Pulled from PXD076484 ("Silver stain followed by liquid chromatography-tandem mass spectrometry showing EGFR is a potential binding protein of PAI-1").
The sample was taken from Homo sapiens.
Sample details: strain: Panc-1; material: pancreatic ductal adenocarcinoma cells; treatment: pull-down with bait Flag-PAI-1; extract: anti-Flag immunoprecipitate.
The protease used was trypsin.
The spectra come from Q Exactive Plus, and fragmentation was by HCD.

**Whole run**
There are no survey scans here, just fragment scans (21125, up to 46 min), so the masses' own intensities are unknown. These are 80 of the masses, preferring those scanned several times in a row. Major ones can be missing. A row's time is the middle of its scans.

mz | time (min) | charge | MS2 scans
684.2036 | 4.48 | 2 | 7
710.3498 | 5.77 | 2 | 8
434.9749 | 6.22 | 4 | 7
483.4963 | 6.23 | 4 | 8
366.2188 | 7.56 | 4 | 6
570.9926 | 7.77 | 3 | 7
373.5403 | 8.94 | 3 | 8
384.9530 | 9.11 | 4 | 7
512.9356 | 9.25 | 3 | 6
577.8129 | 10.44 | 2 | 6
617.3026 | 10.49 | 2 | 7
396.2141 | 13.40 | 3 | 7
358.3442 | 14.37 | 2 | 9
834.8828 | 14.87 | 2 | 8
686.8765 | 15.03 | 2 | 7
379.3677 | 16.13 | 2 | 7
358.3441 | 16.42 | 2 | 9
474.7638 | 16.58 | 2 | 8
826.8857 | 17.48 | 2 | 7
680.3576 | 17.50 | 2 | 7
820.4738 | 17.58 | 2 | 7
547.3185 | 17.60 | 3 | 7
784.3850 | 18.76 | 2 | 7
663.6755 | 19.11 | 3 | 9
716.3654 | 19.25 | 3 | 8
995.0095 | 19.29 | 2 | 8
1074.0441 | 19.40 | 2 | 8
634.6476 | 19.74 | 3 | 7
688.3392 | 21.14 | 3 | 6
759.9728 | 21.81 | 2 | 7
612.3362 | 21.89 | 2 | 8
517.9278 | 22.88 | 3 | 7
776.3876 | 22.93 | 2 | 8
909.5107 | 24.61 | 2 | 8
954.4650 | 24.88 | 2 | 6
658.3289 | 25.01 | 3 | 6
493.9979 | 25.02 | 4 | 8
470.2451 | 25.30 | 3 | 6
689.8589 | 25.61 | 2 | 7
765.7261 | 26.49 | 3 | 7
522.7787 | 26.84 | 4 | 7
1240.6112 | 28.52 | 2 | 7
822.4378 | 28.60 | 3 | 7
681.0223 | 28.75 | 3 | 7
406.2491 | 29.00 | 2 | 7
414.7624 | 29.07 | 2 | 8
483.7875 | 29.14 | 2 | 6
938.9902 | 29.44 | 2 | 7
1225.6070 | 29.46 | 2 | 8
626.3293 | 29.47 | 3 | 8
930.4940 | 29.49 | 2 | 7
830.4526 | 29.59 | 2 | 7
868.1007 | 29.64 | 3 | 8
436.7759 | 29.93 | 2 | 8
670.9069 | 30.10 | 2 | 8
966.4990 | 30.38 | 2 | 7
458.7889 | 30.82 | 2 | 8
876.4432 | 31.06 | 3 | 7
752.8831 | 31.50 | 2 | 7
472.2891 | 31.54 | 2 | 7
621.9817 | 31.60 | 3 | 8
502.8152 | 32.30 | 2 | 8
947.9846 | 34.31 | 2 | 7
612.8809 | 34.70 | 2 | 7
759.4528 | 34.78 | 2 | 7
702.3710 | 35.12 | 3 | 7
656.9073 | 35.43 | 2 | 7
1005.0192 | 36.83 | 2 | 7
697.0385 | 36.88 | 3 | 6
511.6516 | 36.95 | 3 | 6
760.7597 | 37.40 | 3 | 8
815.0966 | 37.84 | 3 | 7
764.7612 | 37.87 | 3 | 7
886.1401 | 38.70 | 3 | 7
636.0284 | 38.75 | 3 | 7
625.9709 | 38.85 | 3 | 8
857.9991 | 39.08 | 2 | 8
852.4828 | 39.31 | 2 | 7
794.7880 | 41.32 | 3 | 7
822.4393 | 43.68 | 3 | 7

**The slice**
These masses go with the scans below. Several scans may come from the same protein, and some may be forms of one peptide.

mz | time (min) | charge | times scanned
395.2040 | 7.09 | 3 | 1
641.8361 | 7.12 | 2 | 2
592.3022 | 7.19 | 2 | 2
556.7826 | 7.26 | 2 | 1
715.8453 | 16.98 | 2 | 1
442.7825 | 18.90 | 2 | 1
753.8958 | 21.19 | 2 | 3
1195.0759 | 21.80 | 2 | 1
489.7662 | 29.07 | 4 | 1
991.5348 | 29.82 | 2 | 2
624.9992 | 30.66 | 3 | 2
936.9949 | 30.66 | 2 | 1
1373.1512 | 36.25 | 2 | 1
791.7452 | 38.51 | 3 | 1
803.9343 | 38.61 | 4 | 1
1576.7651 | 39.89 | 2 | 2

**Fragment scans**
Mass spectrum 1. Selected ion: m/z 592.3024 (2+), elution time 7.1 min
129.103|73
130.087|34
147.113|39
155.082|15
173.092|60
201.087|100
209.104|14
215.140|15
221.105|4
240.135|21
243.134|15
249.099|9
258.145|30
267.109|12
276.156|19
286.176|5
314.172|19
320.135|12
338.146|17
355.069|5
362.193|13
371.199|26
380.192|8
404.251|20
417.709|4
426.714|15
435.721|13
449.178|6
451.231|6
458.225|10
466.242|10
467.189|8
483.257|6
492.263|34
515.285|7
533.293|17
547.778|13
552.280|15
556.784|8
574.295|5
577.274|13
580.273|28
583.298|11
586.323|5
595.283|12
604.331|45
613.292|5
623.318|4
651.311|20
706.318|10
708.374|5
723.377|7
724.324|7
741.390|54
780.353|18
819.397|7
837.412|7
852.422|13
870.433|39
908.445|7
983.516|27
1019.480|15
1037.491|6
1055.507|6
First choice: AEIEHAEKEK
Confidence: confident
Alternatives: none in contention
Protein: T-complex protein 1 subunit beta (CCT2, P78371)
Peak assignments:
129.103|73 = y1-18
130.087|34 = y1-17
147.113|39 = y1
155.082|15 = ?
173.092|60 = a2
201.087|100 = b2
209.104|14 = int(HA)
215.140|15 = int(EI-28)
221.105|4 = ?
240.135|21 = ?
243.134|15 = int(EI)
249.099|9 = int(EH-18)
258.145|30 = y2-18
267.109|12 = int(EH)
276.156|19 = y2
286.176|5 = a3
314.172|19 = b3
320.135|12 = int(EHA-18)
338.146|17 = int(EHA)
355.069|5 = ?
362.193|13 = y6-18^2
371.199|26 = y6^2
380.192|8 = int(IEH)
404.251|20 = y3
417.709|4 = ?
426.714|15 = y7-18^2
435.721|13 = y7^2
449.178|6 = ?
451.231|6 = int(IEHA)
458.225|10 = int(AEKE)
466.242|10 = int(HAEK)
467.189|8 = int(EHAE)
483.257|6 = y8-18^2
492.263|34 = y8^2
515.285|7 = y4-18
533.293|17 = y4
547.778|13 = y9-18^2
552.280|15 = a5
556.784|8 = y9^2
574.295|5 = ?
577.274|13 = ?
580.273|28 = b5
583.298|11 = prec-18^2
586.323|5 = y5-18
595.283|12 = ?
604.331|45 = y5
613.292|5 = ?
623.318|4 = a6
651.311|20 = b6
706.318|10 = ?
708.374|5 = ?
723.377|7 = y6-18
724.324|7 = ?
741.390|54 = y6
780.353|18 = b7
819.397|7 = ?
837.412|7 = ?
852.422|13 = y7-18
870.433|39 = y7
908.445|7 = b8
983.516|27 = y8
1019.480|15 = b9-18
1037.491|6 = b9
1055.507|6 = ?

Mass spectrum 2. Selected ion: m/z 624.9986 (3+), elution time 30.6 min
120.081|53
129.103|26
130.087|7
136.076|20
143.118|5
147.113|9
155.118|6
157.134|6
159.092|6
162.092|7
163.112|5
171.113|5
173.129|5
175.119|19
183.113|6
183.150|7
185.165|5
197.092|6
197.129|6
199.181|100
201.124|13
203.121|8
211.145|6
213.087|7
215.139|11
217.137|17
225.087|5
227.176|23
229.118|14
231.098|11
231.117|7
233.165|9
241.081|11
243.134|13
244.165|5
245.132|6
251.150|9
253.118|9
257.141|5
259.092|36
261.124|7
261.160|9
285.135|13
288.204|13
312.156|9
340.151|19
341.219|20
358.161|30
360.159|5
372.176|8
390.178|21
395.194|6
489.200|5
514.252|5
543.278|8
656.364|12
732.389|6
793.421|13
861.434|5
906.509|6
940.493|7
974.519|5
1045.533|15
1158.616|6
First choice: LIEEVMIGEDKLIHFS
Confidence: likely
Alternatives: none in contention
Protein: T-complex protein 1 subunit beta (CCT2, P78371), if the peptide is right
Peak assignments:
120.081|53 = immonium F
129.103|26 = ?
130.087|7 = ?
136.076|20 = ?
143.118|5 = ?
147.113|9 = ?
155.118|6 = ?
157.134|6 = ?
159.092|6 = ?
162.092|7 = ?
163.112|5 = ?
171.113|5 = ?
173.129|5 = ?
175.119|19 = ?
183.113|6 = ?
183.150|7 = ?
185.165|5 = ?
197.092|6 = ?
197.129|6 = ?
199.181|100 = a2
201.124|13 = ?
203.121|8 = ?
211.145|6 = ?
213.087|7 = ?
215.139|11 = ?
217.137|17 = ?
225.087|5 = ?
227.176|23 = b2
229.118|14 = ?
231.098|11 = ?
231.117|7 = ?
233.165|9 = ?
241.081|11 = ?
243.134|13 = ?
244.165|5 = ?
245.132|6 = ?
251.150|9 = ?
253.118|9 = y2
257.141|5 = ?
259.092|36 = ?
261.124|7 = ?
261.160|9 = ?
285.135|13 = ?
288.204|13 = ?
312.156|9 = ?
340.151|19 = int(EEV-18)
341.219|20 = ?
358.161|30 = int(EEV)
360.159|5 = int(EVM)
372.176|8 = int(IEE)
390.178|21 = y3
395.194|6 = ?
489.200|5 = int(EEVM)
514.252|5 = ?
543.278|8 = ?
656.364|12 = ?
732.389|6 = ?
793.421|13 = ?
861.434|5 = ?
906.509|6 = ?
940.493|7 = ?
974.519|5 = ?
1045.533|15 = y9
1158.616|6 = y10

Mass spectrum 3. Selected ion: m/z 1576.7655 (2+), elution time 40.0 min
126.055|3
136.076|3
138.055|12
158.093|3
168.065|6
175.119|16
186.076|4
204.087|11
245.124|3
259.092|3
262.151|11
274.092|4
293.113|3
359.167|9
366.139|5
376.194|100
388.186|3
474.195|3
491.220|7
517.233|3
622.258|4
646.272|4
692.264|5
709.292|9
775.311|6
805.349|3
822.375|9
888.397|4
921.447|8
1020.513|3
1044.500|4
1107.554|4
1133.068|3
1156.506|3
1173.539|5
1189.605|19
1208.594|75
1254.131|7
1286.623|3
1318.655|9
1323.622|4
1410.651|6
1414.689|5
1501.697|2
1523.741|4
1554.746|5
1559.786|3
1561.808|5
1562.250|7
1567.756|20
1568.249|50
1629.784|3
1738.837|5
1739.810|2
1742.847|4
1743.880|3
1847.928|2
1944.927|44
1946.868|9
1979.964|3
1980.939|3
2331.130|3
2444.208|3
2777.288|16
First choice: (pyro)-QLYEEEIRELQSQISDTSVVLSMDNSR
Confidence: confident
Alternatives: none in contention
Protein: Keratin, type II cytoskeletal 8 (KRT8, P05787) (or a close relative)
Peak assignments:
126.055|3 = ?
136.076|3 = immonium Y
138.055|12 = ?
158.093|3 = y1-17
168.065|6 = ?
175.119|16 = y1
186.076|4 = ?
204.087|11 = ?
245.124|3 = y2-17
259.092|3 = int(EE)
262.151|11 = y2
274.092|4 = ?
293.113|3 = int(YE)
359.167|9 = y3-17
366.139|5 = ?
376.194|100 = y3
388.186|3 = b3
474.195|3 = y4-17
491.220|7 = y4
517.233|3 = b4
622.258|4 = y5
646.272|4 = b5
692.264|5 = y6-17
709.292|9 = y6
775.311|6 = b6
805.349|3 = y7-17
822.375|9 = y7
888.397|4 = b7
921.447|8 = y8
1020.513|3 = y9
1044.500|4 = b8
1107.554|4 = y10
1133.068|3 = y20^2
1156.506|3 = b9-17
1173.539|5 = b9
1189.605|19 = y21^2
1208.594|75 = y11
1254.131|7 = y22^2
1286.623|3 = b10
1318.655|9 = y23^2
1323.622|4 = y12
1410.651|6 = y13
1414.689|5 = b11
1501.697|2 = b12
1523.741|4 = y14
1554.746|5 = ?
1559.786|3 = ?
1561.808|5 = ?
1562.250|7 = ?
1567.756|20 = prec-18^2
1568.249|50 = prec-17^2
1629.784|3 = b13
1738.837|5 = y16
1739.810|2 = ?
1742.847|4 = b14
1743.880|3 = ?
1847.928|2 = ?
1944.927|44 = b16
1946.868|9 = ?
1979.964|3 = y18
1980.939|3 = ?
2331.130|3 = b20
2444.208|3 = b21
2777.288|16 = b24

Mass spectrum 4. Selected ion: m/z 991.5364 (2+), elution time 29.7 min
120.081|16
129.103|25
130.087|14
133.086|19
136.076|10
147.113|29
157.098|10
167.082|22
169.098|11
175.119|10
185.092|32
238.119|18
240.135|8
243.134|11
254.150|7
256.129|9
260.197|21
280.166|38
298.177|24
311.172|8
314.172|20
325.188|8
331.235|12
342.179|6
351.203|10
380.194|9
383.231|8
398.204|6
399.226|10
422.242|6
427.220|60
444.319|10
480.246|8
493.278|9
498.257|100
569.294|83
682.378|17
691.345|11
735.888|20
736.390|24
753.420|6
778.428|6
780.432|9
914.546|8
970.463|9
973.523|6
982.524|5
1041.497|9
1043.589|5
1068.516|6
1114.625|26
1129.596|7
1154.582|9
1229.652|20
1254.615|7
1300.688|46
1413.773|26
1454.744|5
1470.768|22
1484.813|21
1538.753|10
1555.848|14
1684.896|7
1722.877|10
First choice: (+26)-ASLEAAIADAEQRGELAIK
Confidence: probable
Alternatives: none in contention
Protein: Keratin, type II cytoskeletal 8 (KRT8, P05787) (or a close relative)
Peak assignments:
120.081|16 = ?
129.103|25 = y1-18
130.087|14 = y1-17
133.086|19 = ?
136.076|10 = ?
147.113|29 = y1
157.098|10 = a2
167.082|22 = b2-18
169.098|11 = ?
175.119|10 = ?
185.092|32 = b2
238.119|18 = ?
240.135|8 = ?
243.134|11 = int(LE)
254.150|7 = ?
256.129|9 = ?
260.197|21 = y2
280.166|38 = b3-18
298.177|24 = b3
311.172|8 = ?
314.172|20 = int(LEA)
325.188|8 = ?
331.235|12 = y3
342.179|6 = ?
351.203|10 = ?
380.194|9 = ?
383.231|8 = ?
398.204|6 = ?
399.226|10 = a4
422.242|6 = ?
427.220|60 = b4
444.319|10 = y4
480.246|8 = b5-18
493.278|9 = ?
498.257|100 = b5
569.294|83 = b6
682.378|17 = b7
691.345|11 = ?
735.888|20 = ?
736.390|24 = ?
753.420|6 = b8
778.428|6 = y15^2
780.432|9 = ?
914.546|8 = y8
970.463|9 = ?
973.523|6 = ?
982.524|5 = prec-18^2
1041.497|9 = ?
1043.589|5 = y9
1068.516|6 = b11
1114.625|26 = y10
1129.596|7 = ?
1154.582|9 = ?
1229.652|20 = y11
1254.615|7 = ?
1300.688|46 = y12
1413.773|26 = y13
1454.744|5 = ?
1470.768|22 = ?
1484.813|21 = y14
1538.753|10 = b15
1555.848|14 = y15
1684.896|7 = y16
1722.877|10 = b17

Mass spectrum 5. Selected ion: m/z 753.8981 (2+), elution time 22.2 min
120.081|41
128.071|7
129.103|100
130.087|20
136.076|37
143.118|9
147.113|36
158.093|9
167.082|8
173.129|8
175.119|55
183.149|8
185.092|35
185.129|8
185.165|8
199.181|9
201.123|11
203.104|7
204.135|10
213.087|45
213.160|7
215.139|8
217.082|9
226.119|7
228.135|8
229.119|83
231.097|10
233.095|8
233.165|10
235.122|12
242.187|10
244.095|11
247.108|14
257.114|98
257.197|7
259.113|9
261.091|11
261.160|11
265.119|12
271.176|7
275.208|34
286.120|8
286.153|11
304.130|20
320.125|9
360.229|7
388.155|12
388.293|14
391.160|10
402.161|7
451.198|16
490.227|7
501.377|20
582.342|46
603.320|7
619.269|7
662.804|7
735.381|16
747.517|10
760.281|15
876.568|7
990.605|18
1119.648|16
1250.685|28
First choice: (+26)-TEMENEFVLIKK
Confidence: probable
Alternatives: none in contention
Protein: Keratin, type II cytoskeletal 8 (KRT8, P05787) (or a close relative)
Peak assignments:
120.081|41 = immonium F
128.071|7 = b1
129.103|100 = y1-18
130.087|20 = y1-17
136.076|37 = ?
143.118|9 = ?
147.113|36 = y1
158.093|9 = ?
167.082|8 = ?
173.129|8 = ?
175.119|55 = ?
183.149|8 = ?
185.092|35 = ?
185.129|8 = ?
185.165|8 = ?
199.181|9 = ?
201.123|11 = ?
203.104|7 = ?
204.135|10 = ?
213.087|45 = ?
213.160|7 = ?
215.139|8 = ?
217.082|9 = ?
226.119|7 = ?
228.135|8 = ?
229.119|83 = a2
231.097|10 = ?
233.095|8 = ?
233.165|10 = ?
235.122|12 = ?
242.187|10 = ?
244.095|11 = ?
247.108|14 = ?
257.114|98 = b2
257.197|7 = y2-18
259.113|9 = ?
261.091|11 = ?
261.160|11 = ?
265.119|12 = ?
271.176|7 = ?
275.208|34 = y2
286.120|8 = ?
286.153|11 = ?
304.130|20 = ?
320.125|9 = ?
360.229|7 = int(FVL)
388.155|12 = b3
388.293|14 = y3
391.160|10 = int(NEF)
402.161|7 = ?
451.198|16 = ?
490.227|7 = int(NEFV)
501.377|20 = y4
582.342|46 = ?
603.320|7 = ?
619.269|7 = ?
662.804|7 = ?
735.381|16 = ?
747.517|10 = y6
760.281|15 = b6
876.568|7 = ?
990.605|18 = y8
1119.648|16 = y9
1250.685|28 = y10

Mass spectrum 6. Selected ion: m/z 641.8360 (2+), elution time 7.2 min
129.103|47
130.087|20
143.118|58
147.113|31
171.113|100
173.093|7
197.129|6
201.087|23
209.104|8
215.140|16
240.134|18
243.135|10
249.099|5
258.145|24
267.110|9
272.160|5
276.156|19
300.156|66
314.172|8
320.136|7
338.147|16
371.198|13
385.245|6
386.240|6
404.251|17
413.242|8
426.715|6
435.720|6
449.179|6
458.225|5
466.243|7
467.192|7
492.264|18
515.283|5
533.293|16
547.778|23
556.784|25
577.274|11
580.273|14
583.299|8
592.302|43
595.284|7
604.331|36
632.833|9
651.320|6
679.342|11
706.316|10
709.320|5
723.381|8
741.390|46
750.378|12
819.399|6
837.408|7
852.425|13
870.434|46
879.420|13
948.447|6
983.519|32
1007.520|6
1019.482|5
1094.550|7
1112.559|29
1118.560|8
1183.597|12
Relative to scan 1, this peptide measures about 99.07 Da heavier. The peaks in common include that scan's y5, y6, y6^2, y7, y7^2, y8, y8^2 and y9^2. Moved by the same mass: scan 1's b2 to 300.156 (b3 here), b3 to 413.242 (b4 here), b5 to 679.342 (b6 here), b6 to 750.378 (b7 here), b7 to 879.420 (b8 here).
First choice: VAEIEHAEKEK
Confidence: confident
Alternatives: none in contention
Protein: T-complex protein 1 subunit beta (CCT2, P78371)
Peak assignments:
129.103|47 = y1-18
130.087|20 = y1-17
143.118|58 = a2
147.113|31 = y1
171.113|100 = b2
173.093|7 = int(AE-28)
197.129|6 = ?
201.087|23 = int(AE)
209.104|8 = int(HA)
215.140|16 = int(EI-28)
240.134|18 = ?
243.135|10 = int(EI)
249.099|5 = int(EH-18)
258.145|24 = y2-18
267.110|9 = int(EH)
272.160|5 = a3
276.156|19 = y2
300.156|66 = b3
314.172|8 = int(AEI)
320.136|7 = int(EHA-18)
338.147|16 = int(EHA)
371.198|13 = y6^2
385.245|6 = a4
386.240|6 = y3-18
404.251|17 = y3
413.242|8 = b4
426.715|6 = y7-18^2
435.720|6 = y7^2
449.179|6 = ?
458.225|5 = int(AEKE)
466.243|7 = int(HAEK)
467.192|7 = int(EHAE)
492.264|18 = y8^2
515.283|5 = y4-18
533.293|16 = y4
547.778|23 = y9-18^2
556.784|25 = y9^2
577.274|11 = ?
580.273|14 = ?
583.299|8 = y10-18^2
592.302|43 = y10^2
595.284|7 = ?
604.331|36 = y5
632.833|9 = prec-18^2
651.320|6 = ?
679.342|11 = b6
706.316|10 = ?
709.320|5 = ?
723.381|8 = y6-18
741.390|46 = y6
750.378|12 = b7
819.399|6 = ?
837.408|7 = ?
852.425|13 = y7-18
870.434|46 = y7
879.420|13 = b8
948.447|6 = ?
983.519|32 = y8
1007.520|6 = b9
1019.482|5 = ?
1094.550|7 = y9-18
1112.559|29 = y9
1118.560|8 = b10-18
1183.597|12 = y10

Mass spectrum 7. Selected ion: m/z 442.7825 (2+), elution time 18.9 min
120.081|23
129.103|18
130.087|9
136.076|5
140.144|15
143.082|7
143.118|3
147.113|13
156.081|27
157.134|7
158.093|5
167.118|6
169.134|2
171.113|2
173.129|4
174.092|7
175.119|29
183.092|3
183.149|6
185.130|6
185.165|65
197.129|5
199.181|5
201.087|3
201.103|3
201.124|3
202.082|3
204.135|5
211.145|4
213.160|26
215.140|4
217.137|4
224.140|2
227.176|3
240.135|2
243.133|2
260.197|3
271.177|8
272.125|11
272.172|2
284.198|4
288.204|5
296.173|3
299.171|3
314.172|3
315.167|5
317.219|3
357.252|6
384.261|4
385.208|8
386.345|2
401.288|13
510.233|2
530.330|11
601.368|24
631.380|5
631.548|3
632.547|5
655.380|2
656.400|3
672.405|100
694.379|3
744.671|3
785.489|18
First choice: VLAAELLR
Confidence: confident
Alternatives: none in contention
Protein: T-complex protein 1 subunit beta (CCT2, P78371)
Peak assignments:
120.081|23 = ?
129.103|18 = ?
130.087|9 = ?
136.076|5 = ?
140.144|15 = ?
143.082|7 = int(AA)
143.118|3 = ?
147.113|13 = ?
156.081|27 = ?
157.134|7 = int(LA-28)
158.093|5 = y1-17
167.118|6 = ?
169.134|2 = ?
171.113|2 = ?
173.129|4 = ?
174.092|7 = ?
175.119|29 = y1
183.092|3 = ?
183.149|6 = ?
185.130|6 = int(LA)
185.165|65 = a2
197.129|5 = ?
199.181|5 = int(LL-28)
201.087|3 = int(AE)
201.103|3 = ?
201.124|3 = ?
202.082|3 = ?
204.135|5 = ?
211.145|4 = ?
213.160|26 = b2
215.140|4 = int(EL-28)
217.137|4 = ?
224.140|2 = ?
227.176|3 = int(LL)
240.135|2 = ?
243.133|2 = int(EL)
260.197|3 = ?
271.177|8 = y2-17
272.125|11 = int(AAE)
272.172|2 = ?
284.198|4 = b3
288.204|5 = y2
296.173|3 = ?
299.171|3 = ?
314.172|3 = int(AEL)
315.167|5 = ?
317.219|3 = ?
357.252|6 = ?
384.261|4 = y3-17
385.208|8 = int(LAAE)
386.345|2 = ?
401.288|13 = y3
510.233|2 = ?
530.330|11 = y4
601.368|24 = y5
631.380|5 = ?
631.548|3 = ?
632.547|5 = ?
655.380|2 = y6-17
656.400|3 = ?
672.405|100 = y6
694.379|3 = ?
744.671|3 = ?
785.489|18 = y7

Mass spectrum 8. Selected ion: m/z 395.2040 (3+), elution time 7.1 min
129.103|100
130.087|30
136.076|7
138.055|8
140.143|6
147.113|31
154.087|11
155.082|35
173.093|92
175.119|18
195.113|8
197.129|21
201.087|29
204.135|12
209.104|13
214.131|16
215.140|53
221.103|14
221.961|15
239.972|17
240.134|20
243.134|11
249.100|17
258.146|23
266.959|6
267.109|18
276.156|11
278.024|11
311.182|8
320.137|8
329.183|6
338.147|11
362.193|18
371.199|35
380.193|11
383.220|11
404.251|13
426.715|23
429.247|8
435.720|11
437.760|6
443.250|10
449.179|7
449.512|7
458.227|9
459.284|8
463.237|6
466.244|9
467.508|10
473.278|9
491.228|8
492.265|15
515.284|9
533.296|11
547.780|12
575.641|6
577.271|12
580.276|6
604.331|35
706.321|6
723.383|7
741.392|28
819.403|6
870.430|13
The same neutral mass as scan 1, at another charge and at about the same time. The peaks in common include scan 1's y3, y4, y5, y6, y6^2, y7, y7^2 and y8^2.
First choice: AEIEHAEKEK
Confidence: confident
Alternatives: none in contention
Protein: T-complex protein 1 subunit beta (CCT2, P78371)
Peak assignments:
129.103|100 = y1-18
130.087|30 = y1-17
136.076|7 = ?
138.055|8 = ?
140.143|6 = ?
147.113|31 = y1
154.087|11 = ?
155.082|35 = ?
173.093|92 = a2
175.119|18 = ?
195.113|8 = ?
197.129|21 = ?
201.087|29 = b2
204.135|12 = ?
209.104|13 = int(HA)
214.131|16 = ?
215.140|53 = int(EI-28)
221.103|14 = ?
221.961|15 = ?
239.972|17 = ?
240.134|20 = ?
243.134|11 = int(EI)
249.100|17 = int(EH-18)
258.146|23 = y2-18
266.959|6 = ?
267.109|18 = int(EH)
276.156|11 = y2
278.024|11 = ?
311.182|8 = ?
320.137|8 = int(EHA-18)
329.183|6 = int(AEK)
338.147|11 = int(EHA)
362.193|18 = y6-18^2
371.199|35 = y6^2
380.193|11 = int(IEH)
383.220|11 = ?
404.251|13 = y3
426.715|23 = y7-18^2
429.247|8 = ?
435.720|11 = y7^2
437.760|6 = ?
443.250|10 = ?
449.179|7 = ?
449.512|7 = ?
458.227|9 = int(AEKE)
459.284|8 = ?
463.237|6 = ?
466.244|9 = int(HAEK)
467.508|10 = ?
473.278|9 = ?
491.228|8 = ?
492.265|15 = y8^2
515.284|9 = y4-18
533.296|11 = y4
547.780|12 = y9-18^2
575.641|6 = ?
577.271|12 = ?
580.276|6 = b5
604.331|35 = y5
706.321|6 = ?
723.383|7 = y6-18
741.392|28 = y6
819.403|6 = ?
870.430|13 = y7

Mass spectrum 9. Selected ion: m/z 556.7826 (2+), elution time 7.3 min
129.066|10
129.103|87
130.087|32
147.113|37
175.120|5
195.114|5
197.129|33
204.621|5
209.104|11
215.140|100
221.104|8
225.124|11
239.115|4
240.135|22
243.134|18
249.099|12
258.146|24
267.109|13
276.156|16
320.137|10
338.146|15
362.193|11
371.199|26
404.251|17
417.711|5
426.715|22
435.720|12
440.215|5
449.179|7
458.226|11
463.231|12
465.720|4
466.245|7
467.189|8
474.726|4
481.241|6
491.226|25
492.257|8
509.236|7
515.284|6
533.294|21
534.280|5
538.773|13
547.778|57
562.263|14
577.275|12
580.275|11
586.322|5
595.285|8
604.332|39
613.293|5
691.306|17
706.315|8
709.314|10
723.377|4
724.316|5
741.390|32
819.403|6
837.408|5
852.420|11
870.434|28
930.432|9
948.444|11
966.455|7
Relative to scan 8, the neutral mass is about 71.04 Da lighter. Recurring here: that scan's y2, y3, y4, y5, y6, y6^2, y7 and y7^2. Shifted by that mass: scan 8's b5 to 509.236 (b4 here).
First choice: EIEHAEKEK
Confidence: confident
Alternatives: none in contention
Protein: T-complex protein 1 subunit beta (CCT2, P78371)
Peak assignments:
129.066|10 = ?
129.103|87 = y1-18
130.087|32 = y1-17
147.113|37 = y1
175.120|5 = ?
195.114|5 = ?
197.129|33 = ?
204.621|5 = ?
209.104|11 = int(HA)
215.140|100 = a2
221.104|8 = ?
225.124|11 = b2-18
239.115|4 = int(EH-28)
240.135|22 = ?
243.134|18 = b2
249.099|12 = int(EH-18)
258.146|24 = y2-18
267.109|13 = int(EH)
276.156|16 = y2
320.137|10 = int(EHA-18)
338.146|15 = int(EHA)
362.193|11 = y6-18^2
371.199|26 = y6^2
404.251|17 = y3
417.711|5 = ?
426.715|22 = y7-18^2
435.720|12 = y7^2
440.215|5 = ?
449.179|7 = ?
458.226|11 = int(AEKE)
463.231|12 = ?
465.720|4 = ?
466.245|7 = int(HAEK)
467.189|8 = int(EHAE)
474.726|4 = b8-18^2
481.241|6 = a4
491.226|25 = b4-18
492.257|8 = ?
509.236|7 = b4
515.284|6 = y4-18
533.294|21 = y4
534.280|5 = ?
538.773|13 = ?
547.778|57 = prec-18^2
562.263|14 = b5-18
577.275|12 = ?
580.275|11 = b5
586.322|5 = y5-18
595.285|8 = ?
604.332|39 = y5
613.293|5 = ?
691.306|17 = b6-18
706.315|8 = ?
709.314|10 = b6
723.377|4 = y6-18
724.316|5 = ?
741.390|32 = y6
819.403|6 = b7-18
837.408|5 = b7
852.420|11 = y7-18
870.434|28 = y7
930.432|9 = ?
948.444|11 = b8-18
966.455|7 = b8

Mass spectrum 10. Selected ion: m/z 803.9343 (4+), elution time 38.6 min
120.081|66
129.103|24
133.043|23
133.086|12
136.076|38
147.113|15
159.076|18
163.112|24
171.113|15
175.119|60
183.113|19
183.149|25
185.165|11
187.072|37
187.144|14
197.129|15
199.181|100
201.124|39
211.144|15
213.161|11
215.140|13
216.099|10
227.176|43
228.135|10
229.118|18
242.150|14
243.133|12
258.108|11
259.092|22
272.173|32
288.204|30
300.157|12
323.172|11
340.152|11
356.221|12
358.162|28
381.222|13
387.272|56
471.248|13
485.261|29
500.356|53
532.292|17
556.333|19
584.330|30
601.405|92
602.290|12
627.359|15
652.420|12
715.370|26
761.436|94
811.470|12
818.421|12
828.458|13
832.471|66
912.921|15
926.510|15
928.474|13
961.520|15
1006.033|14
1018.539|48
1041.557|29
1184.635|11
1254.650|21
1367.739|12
First choice: LIEEVMIGEDKLIHFSGVALGEAC(cam)TIVLR
Confidence: confident
Alternatives: none in contention
Protein: T-complex protein 1 subunit beta (CCT2, P78371)
Peak assignments:
120.081|66 = immonium F
129.103|24 = ?
133.043|23 = immonium C(cam)
133.086|12 = ?
136.076|38 = ?
147.113|15 = ?
159.076|18 = int(GE-28)
163.112|24 = ?
171.113|15 = int(IG)
175.119|60 = y1
183.113|19 = ?
183.149|25 = ?
185.165|11 = int(IV-28)
187.072|37 = int(GE)
187.144|14 = int(TI-28)
197.129|15 = int(TI-18)
199.181|100 = a2
201.124|39 = int(EV-28)
211.144|15 = ?
213.161|11 = int(IV)
215.140|13 = int(TI)
216.099|10 = ?
227.176|43 = b2
228.135|10 = int(GVA)
229.118|18 = int(EV)
242.150|14 = int(ALG)
243.133|12 = int(IE)
258.108|11 = int(GEA)
259.092|22 = int(EE)
272.173|32 = ?
288.204|30 = y2
300.157|12 = int(IGE)
323.172|11 = ?
340.152|11 = int(EEV-18)
356.221|12 = b3
358.162|28 = int(EEV)
381.222|13 = y6^2
387.272|56 = y3
471.248|13 = int(IEEV)
485.261|29 = b4
500.356|53 = y4
532.292|17 = ?
556.333|19 = a5
584.330|30 = b5
601.405|92 = y5
602.290|12 = ?
627.359|15 = ?
652.420|12 = ?
715.370|26 = b6
761.436|94 = y6
811.470|12 = ?
818.421|12 = ?
828.458|13 = b7
832.471|66 = y7
912.921|15 = ?
926.510|15 = ?
928.474|13 = ?
961.520|15 = y8
1006.033|14 = b18^2
1018.539|48 = y9
1041.557|29 = b19^2
1184.635|11 = ?
1254.650|21 = ?
1367.739|12 = ?

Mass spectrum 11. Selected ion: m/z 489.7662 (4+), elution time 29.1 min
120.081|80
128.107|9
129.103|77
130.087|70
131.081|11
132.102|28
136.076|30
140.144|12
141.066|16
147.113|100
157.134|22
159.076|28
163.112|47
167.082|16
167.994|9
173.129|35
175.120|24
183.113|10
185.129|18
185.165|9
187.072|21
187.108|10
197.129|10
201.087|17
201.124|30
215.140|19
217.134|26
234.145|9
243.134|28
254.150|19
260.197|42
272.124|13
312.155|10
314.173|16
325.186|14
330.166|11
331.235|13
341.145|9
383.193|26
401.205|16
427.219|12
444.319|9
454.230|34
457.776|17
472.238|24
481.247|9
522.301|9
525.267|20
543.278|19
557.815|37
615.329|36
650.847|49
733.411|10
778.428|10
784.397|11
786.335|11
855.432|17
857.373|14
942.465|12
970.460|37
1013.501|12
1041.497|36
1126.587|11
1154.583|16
Against scan 4, this peptide measures about 26.02 Da lighter. Recurring here: that scan's y1, y2, y3, y4 and y15^2. Shifted by that mass: scan 4's b2 to 159.076, b4 to 401.205, b5 to 472.238, b6 to 543.278.
First choice: ASLEAAIADAEQRGELAIK
Confidence: confident
Alternatives: none in contention
Protein: Keratin, type II cytoskeletal 8 (KRT8, P05787) (or a close relative)
Peak assignments:
120.081|80 = ?
128.107|9 = ?
129.103|77 = y1-18
130.087|70 = y1-17
131.081|11 = a2
132.102|28 = ?
136.076|30 = ?
140.144|12 = ?
141.066|16 = b2-18
147.113|100 = y1
157.134|22 = int(AI-28)
159.076|28 = b2
163.112|47 = ?
167.082|16 = ?
167.994|9 = ?
173.129|35 = int(SL-28)
175.120|24 = ?
183.113|10 = int(SL-18)
185.129|18 = int(AI)
185.165|9 = ?
187.072|21 = int(AD)
187.108|10 = ?
197.129|10 = ?
201.087|17 = int(EA)
201.124|30 = int(SL)
215.140|19 = int(LE-28)
217.134|26 = ?
234.145|9 = ?
243.134|28 = int(LE)
254.150|19 = b3-18
260.197|42 = y2
272.124|13 = int(EAA)
312.155|10 = int(SLE-18)
314.173|16 = int(LEA)
325.186|14 = ?
330.166|11 = int(SLE)
331.235|13 = y3
341.145|9 = ?
383.193|26 = b4-18
401.205|16 = b4
427.219|12 = ?
444.319|9 = y4
454.230|34 = b5-18
457.776|17 = y8^2
472.238|24 = b5
481.247|9 = ?
522.301|9 = y9^2
525.267|20 = b6-18
543.278|19 = b6
557.815|37 = y10^2
615.329|36 = y11^2
650.847|49 = y12^2
733.411|10 = ?
778.428|10 = y15^2
784.397|11 = ?
786.335|11 = ?
855.432|17 = ?
857.373|14 = ?
942.465|12 = ?
970.460|37 = ?
1013.501|12 = ?
1041.497|36 = ?
1126.587|11 = ?
1154.583|16 = ?

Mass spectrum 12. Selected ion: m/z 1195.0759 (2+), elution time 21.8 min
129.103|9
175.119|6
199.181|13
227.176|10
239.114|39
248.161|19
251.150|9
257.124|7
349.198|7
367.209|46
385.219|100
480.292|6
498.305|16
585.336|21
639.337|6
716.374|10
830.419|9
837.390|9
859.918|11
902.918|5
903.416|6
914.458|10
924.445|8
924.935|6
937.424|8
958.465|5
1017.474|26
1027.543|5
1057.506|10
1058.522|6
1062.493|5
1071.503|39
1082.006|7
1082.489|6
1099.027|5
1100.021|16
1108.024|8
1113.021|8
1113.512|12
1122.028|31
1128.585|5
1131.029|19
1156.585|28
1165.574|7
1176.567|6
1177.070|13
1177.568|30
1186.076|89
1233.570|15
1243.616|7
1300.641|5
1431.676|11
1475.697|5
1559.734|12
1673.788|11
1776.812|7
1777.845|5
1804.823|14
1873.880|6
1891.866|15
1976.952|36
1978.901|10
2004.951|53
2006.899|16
First choice: LLEGEESRLESGMQNMSIHTK
Confidence: confident
Alternatives: none in contention
Protein: Keratin, type II cytoskeletal 8 (KRT8, P05787) (or a close relative)
Peak assignments:
129.103|9 = y1-18
175.119|6 = ?
199.181|13 = a2
227.176|10 = b2
239.114|39 = int(HT)
248.161|19 = y2
251.150|9 = int(IH)
257.124|7 = ?
349.198|7 = ?
367.209|46 = y3-18
385.219|100 = y3
480.292|6 = y4-18
498.305|16 = y4
585.336|21 = y5
639.337|6 = ?
716.374|10 = y6
830.419|9 = y7
837.390|9 = b15^2
859.918|11 = y15^2
902.918|5 = b16^2
903.416|6 = b16^2 iso1
914.458|10 = b8
924.445|8 = y16^2
924.935|6 = ?
937.424|8 = b17-18^2
958.465|5 = ?
1017.474|26 = y18^2
1027.543|5 = b9
1057.506|10 = ?
1058.522|6 = ?
1062.493|5 = b19-18^2
1071.503|39 = b19^2
1082.006|7 = y19^2
1082.489|6 = ?
1099.027|5 = ?
1100.021|16 = ?
1108.024|8 = ?
1113.021|8 = b20-18^2
1113.512|12 = b20-17^2
1122.028|31 = b20^2
1128.585|5 = a10
1131.029|19 = ?
1156.585|28 = b10
1165.574|7 = ?
1176.567|6 = ?
1177.070|13 = ?
1177.568|30 = ?
1186.076|89 = prec-18^2
1233.570|15 = y11
1243.616|7 = b11
1300.641|5 = b12
1431.676|11 = b13
1475.697|5 = y13
1559.734|12 = b14
1673.788|11 = b15
1776.812|7 = ?
1777.845|5 = ?
1804.823|14 = b16
1873.880|6 = ?
1891.866|15 = b17
1976.952|36 = a18
1978.901|10 = ?
2004.951|53 = b18
2006.899|16 = ?

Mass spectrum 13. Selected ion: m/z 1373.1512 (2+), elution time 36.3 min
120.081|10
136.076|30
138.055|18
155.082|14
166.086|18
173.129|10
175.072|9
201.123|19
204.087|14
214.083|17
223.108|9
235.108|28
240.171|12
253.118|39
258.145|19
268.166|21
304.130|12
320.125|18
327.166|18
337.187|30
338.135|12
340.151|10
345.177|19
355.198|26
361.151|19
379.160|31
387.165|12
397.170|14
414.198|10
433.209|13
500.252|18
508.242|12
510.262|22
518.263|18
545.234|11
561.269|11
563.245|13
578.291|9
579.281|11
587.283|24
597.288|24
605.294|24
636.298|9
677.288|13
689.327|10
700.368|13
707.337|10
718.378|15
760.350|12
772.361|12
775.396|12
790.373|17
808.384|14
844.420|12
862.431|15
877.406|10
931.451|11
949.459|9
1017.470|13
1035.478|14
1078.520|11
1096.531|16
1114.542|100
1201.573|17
First choice: TTSGYAGGLSSAYGGLTSPGLSYSLGSSF
Confidence: probable
Alternatives: none in contention
Protein: Keratin, type II cytoskeletal 8 (KRT8, P05787) (or a close relative)
Peak assignments:
120.081|10 = immonium F
136.076|30 = immonium Y
138.055|18 = ?
155.082|14 = int(PG)
166.086|18 = y1
173.129|10 = int(LS-28)
175.072|9 = int(SS)
201.123|19 = int(LS)
204.087|14 = ?
214.083|17 = ?
223.108|9 = ?
235.108|28 = y2-18
240.171|12 = ?
253.118|39 = y2
258.145|19 = int(GLS)
268.166|21 = int(PGL)
304.130|12 = ?
320.125|18 = int(SYS-18)
327.166|18 = ?
337.187|30 = ?
338.135|12 = int(SYS)
340.151|10 = y3
345.177|19 = int(GLSS)
355.198|26 = int(SPGL)
361.151|19 = ?
379.160|31 = y4-18
387.165|12 = ?
397.170|14 = y4
414.198|10 = ?
433.209|13 = ?
500.252|18 = ?
508.242|12 = ?
510.262|22 = ?
518.263|18 = int(PGLSY)
545.234|11 = ?
561.269|11 = ?
563.245|13 = b6-18
578.291|9 = ?
579.281|11 = y6-18
587.283|24 = ?
597.288|24 = y6
605.294|24 = int(PGLSYS)
636.298|9 = ?
677.288|13 = b8-18
689.327|10 = ?
700.368|13 = ?
707.337|10 = ?
718.378|15 = ?
760.350|12 = y7
772.361|12 = ?
775.396|12 = ?
790.373|17 = b9-18
808.384|14 = b9
844.420|12 = ?
862.431|15 = ?
877.406|10 = b10-18
931.451|11 = ?
949.459|9 = ?
1017.470|13 = ?
1035.478|14 = b12-18
1078.520|11 = ?
1096.531|16 = y11-18
1114.542|100 = y11
1201.573|17 = y12

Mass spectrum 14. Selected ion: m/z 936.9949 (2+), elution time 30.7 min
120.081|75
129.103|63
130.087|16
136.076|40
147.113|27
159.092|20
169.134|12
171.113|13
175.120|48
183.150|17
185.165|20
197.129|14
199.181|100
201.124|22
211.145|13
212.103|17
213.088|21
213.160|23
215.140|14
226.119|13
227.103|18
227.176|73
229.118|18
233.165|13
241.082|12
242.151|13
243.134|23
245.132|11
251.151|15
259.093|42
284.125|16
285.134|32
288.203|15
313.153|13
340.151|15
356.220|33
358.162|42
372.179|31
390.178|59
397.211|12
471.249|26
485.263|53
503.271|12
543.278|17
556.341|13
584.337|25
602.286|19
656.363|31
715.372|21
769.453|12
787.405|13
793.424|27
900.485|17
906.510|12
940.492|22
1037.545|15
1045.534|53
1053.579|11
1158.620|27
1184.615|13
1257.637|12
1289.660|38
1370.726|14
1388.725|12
Compared with scan 10, the neutral mass is about 1339.73 Da lighter. Recurring here: scan 10's b2, b3, b4, b5 and b6.
First choice: LIEEVMIGEDKLIHFS
Confidence: confident
Alternatives: none in contention
Protein: T-complex protein 1 subunit beta (CCT2, P78371)
Peak assignments:
120.081|75 = immonium F
129.103|63 = ?
130.087|16 = ?
136.076|40 = ?
147.113|27 = ?
159.092|20 = ?
169.134|12 = ?
171.113|13 = ?
175.120|48 = ?
183.150|17 = ?
185.165|20 = ?
197.129|14 = ?
199.181|100 = a2
201.124|22 = ?
211.145|13 = ?
212.103|17 = ?
213.088|21 = ?
213.160|23 = ?
215.140|14 = ?
226.119|13 = ?
227.103|18 = ?
227.176|73 = b2
229.118|18 = ?
233.165|13 = ?
241.082|12 = ?
242.151|13 = ?
243.134|23 = ?
245.132|11 = ?
251.151|15 = ?
259.093|42 = ?
284.125|16 = ?
285.134|32 = ?
288.203|15 = ?
313.153|13 = ?
340.151|15 = int(EEV-18)
356.220|33 = b3
358.162|42 = int(EEV)
372.179|31 = int(IEE)
390.178|59 = y3
397.211|12 = ?
471.249|26 = int(IEEV)
485.263|53 = b4
503.271|12 = ?
543.278|17 = ?
556.341|13 = ?
584.337|25 = b5
602.286|19 = ?
656.363|31 = ?
715.372|21 = b6
769.453|12 = ?
787.405|13 = ?
793.424|27 = ?
900.485|17 = ?
906.510|12 = ?
940.492|22 = ?
1037.545|15 = ?
1045.534|53 = y9
1053.579|11 = ?
1158.620|27 = y10
1184.615|13 = ?
1257.637|12 = b11
1289.660|38 = y11
1370.726|14 = b12
1388.725|12 = y12

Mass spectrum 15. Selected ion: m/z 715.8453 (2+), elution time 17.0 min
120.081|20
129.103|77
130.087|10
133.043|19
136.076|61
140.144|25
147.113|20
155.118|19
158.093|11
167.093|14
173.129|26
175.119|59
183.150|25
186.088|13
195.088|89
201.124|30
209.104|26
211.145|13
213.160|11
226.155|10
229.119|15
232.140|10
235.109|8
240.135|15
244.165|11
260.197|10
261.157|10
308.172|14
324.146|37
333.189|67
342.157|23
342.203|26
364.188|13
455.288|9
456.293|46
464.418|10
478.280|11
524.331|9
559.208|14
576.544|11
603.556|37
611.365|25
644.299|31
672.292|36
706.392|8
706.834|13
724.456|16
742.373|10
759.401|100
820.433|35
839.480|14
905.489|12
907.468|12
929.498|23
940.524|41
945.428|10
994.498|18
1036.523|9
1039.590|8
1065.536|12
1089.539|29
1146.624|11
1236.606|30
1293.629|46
First choice: HGFC(cam)GIPITDTGR
Confidence: confident
Alternatives: none in contention
Protein: Inosine-5'-monophosphate dehydrogenase 2 (IMPDH2, P12268)
Peak assignments:
120.081|20 = immonium F
129.103|77 = ?
130.087|10 = ?
133.043|19 = immonium C(cam)
136.076|61 = ?
140.144|25 = ?
147.113|20 = ?
155.118|19 = ?
158.093|11 = y1-17
167.093|14 = a2
173.129|26 = ?
175.119|59 = y1
183.150|25 = int(IP-28)
186.088|13 = ?
195.088|89 = b2
201.124|30 = ?
209.104|26 = ?
211.145|13 = int(IP)
213.160|11 = ?
226.155|10 = ?
229.119|15 = ?
232.140|10 = y2
235.109|8 = ?
240.135|15 = ?
244.165|11 = ?
260.197|10 = ?
261.157|10 = ?
308.172|14 = ?
324.146|37 = b3-18
333.189|67 = y3
342.157|23 = b3
342.203|26 = ?
364.188|13 = ?
455.288|9 = ?
456.293|46 = ?
464.418|10 = ?
478.280|11 = ?
524.331|9 = ?
559.208|14 = b5
576.544|11 = ?
603.556|37 = ?
611.365|25 = ?
644.299|31 = a6
672.292|36 = b6
706.392|8 = ?
706.834|13 = ?
724.456|16 = ?
742.373|10 = y7-17
759.401|100 = y7
820.433|35 = ?
839.480|14 = ?
905.489|12 = ?
907.468|12 = ?
929.498|23 = y9
940.524|41 = ?
945.428|10 = ?
994.498|18 = ?
1036.523|9 = ?
1039.590|8 = ?
1065.536|12 = ?
1089.539|29 = y10
1146.624|11 = ?
1236.606|30 = y11
1293.629|46 = y12
Probable co-eluting peptide: KPTDGASSSNC(cam)VTDISHLVR/3 at m/z 715.35, with b2 226.155, y4 524.331, y5 611.365, y7 839.480, y8 940.524, b10 945.428, y9 1039.590

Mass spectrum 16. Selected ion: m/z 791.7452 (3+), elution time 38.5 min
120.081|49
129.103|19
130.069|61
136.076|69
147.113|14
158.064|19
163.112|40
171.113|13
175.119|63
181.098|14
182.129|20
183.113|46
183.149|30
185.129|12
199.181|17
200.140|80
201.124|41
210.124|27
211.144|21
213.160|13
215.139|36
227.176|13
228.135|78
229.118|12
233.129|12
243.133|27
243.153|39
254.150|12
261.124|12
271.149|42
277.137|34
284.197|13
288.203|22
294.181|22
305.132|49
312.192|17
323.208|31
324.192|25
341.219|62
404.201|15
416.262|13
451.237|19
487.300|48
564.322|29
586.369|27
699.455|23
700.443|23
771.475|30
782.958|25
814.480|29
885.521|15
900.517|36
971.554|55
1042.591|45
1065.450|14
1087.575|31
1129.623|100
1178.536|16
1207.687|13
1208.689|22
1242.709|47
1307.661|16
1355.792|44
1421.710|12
First choice: (+26)-MLPTIIADNAGYDSADLVAQLR
Confidence: probable
Alternatives: none in contention
Protein: T-complex protein 1 subunit beta (CCT2, P78371)
Peak assignments:
120.081|49 = ?
129.103|19 = ?
130.069|61 = a1
136.076|69 = immonium Y
147.113|14 = ?
158.064|19 = b1
163.112|40 = ?
171.113|13 = ?
175.119|63 = y1
181.098|14 = ?
182.129|20 = ?
183.113|46 = ?
183.149|30 = ?
185.129|12 = ?
199.181|17 = ?
200.140|80 = ?
201.124|41 = ?
210.124|27 = ?
211.144|21 = ?
213.160|13 = ?
215.139|36 = ?
227.176|13 = ?
228.135|78 = ?
229.118|12 = ?
233.129|12 = ?
243.133|27 = ?
243.153|39 = a2
254.150|12 = ?
261.124|12 = ?
271.149|42 = b2
277.137|34 = ?
284.197|13 = int(LVA)
288.203|22 = y2
294.181|22 = int(LPT-18)
305.132|49 = ?
312.192|17 = int(LPT)
323.208|31 = ?
324.192|25 = ?
341.219|62 = ?
404.201|15 = ?
416.262|13 = y3
451.237|19 = b4-18
487.300|48 = y4
564.322|29 = b5-18
586.369|27 = y5
699.455|23 = y6
700.443|23 = ?
771.475|30 = ?
782.958|25 = ?
814.480|29 = y7
885.521|15 = y8
900.517|36 = ?
971.554|55 = ?
1042.591|45 = ?
1065.450|14 = ?
1087.575|31 = y10
1129.623|100 = ?
1178.536|16 = ?
1207.687|13 = ?
1208.689|22 = ?
1242.709|47 = ?
1307.661|16 = y12
1355.792|44 = ?
1421.710|12 = ?

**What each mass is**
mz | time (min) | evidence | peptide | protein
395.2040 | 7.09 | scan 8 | AEIEHAEKEK | CCT2
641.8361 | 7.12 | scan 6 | VAEIEHAEKEK | CCT2
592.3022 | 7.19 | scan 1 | AEIEHAEKEK | CCT2
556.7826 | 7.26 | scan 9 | EIEHAEKEK | CCT2
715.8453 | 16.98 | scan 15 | HGFC(cam)GIPITDTGR | IMPDH2
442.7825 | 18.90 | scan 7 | VLAAELLR | CCT2
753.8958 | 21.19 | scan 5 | (+26)-TEMENEFVLIKK | KRT8 (or a close relative)
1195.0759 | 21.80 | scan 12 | LLEGEESRLESGMQNMSIHTK | KRT8 (or a close relative)
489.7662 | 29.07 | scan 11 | ASLEAAIADAEQRGELAIK | KRT8 (or a close relative)
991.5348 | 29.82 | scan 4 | (+26)-ASLEAAIADAEQRGELAIK | KRT8 (or a close relative)
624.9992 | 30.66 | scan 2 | LIEEVMIGEDKLIHFS (uncertain) | CCT2, if the peptide is right
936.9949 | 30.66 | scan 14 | LIEEVMIGEDKLIHFS | CCT2
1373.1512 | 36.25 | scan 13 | TTSGYAGGLSSAYGGLTSPGLSYSLGSSF | KRT8 (or a close relative)
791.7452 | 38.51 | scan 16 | (+26)-MLPTIIADNAGYDSADLVAQLR | CCT2
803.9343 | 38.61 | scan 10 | LIEEVMIGEDKLIHFSGVALGEAC(cam)TIVLR | CCT2
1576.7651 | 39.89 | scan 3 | (pyro)-QLYEEEIRELQSQISDTSVVLSMDNSR | KRT8 (or a close relative)

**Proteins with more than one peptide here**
- Scans 1, 6, 7, 8, 9, 10, 14 and 16: 7 peptides of T-complex protein 1 subunit beta (CCT2, P78371). These scans cover residues 104-111, 264-274, 348-376 and 445-466 of its 535 residues. Scan 2 may belong here too.
- Scans 3, 4, 5, 11, 12 and 13: 5 peptides of Keratin, type II cytoskeletal 8 (KRT8, P05787). These scans cover residues 187-198, 226-252, 329-347 and 394-443 of its 483 residues.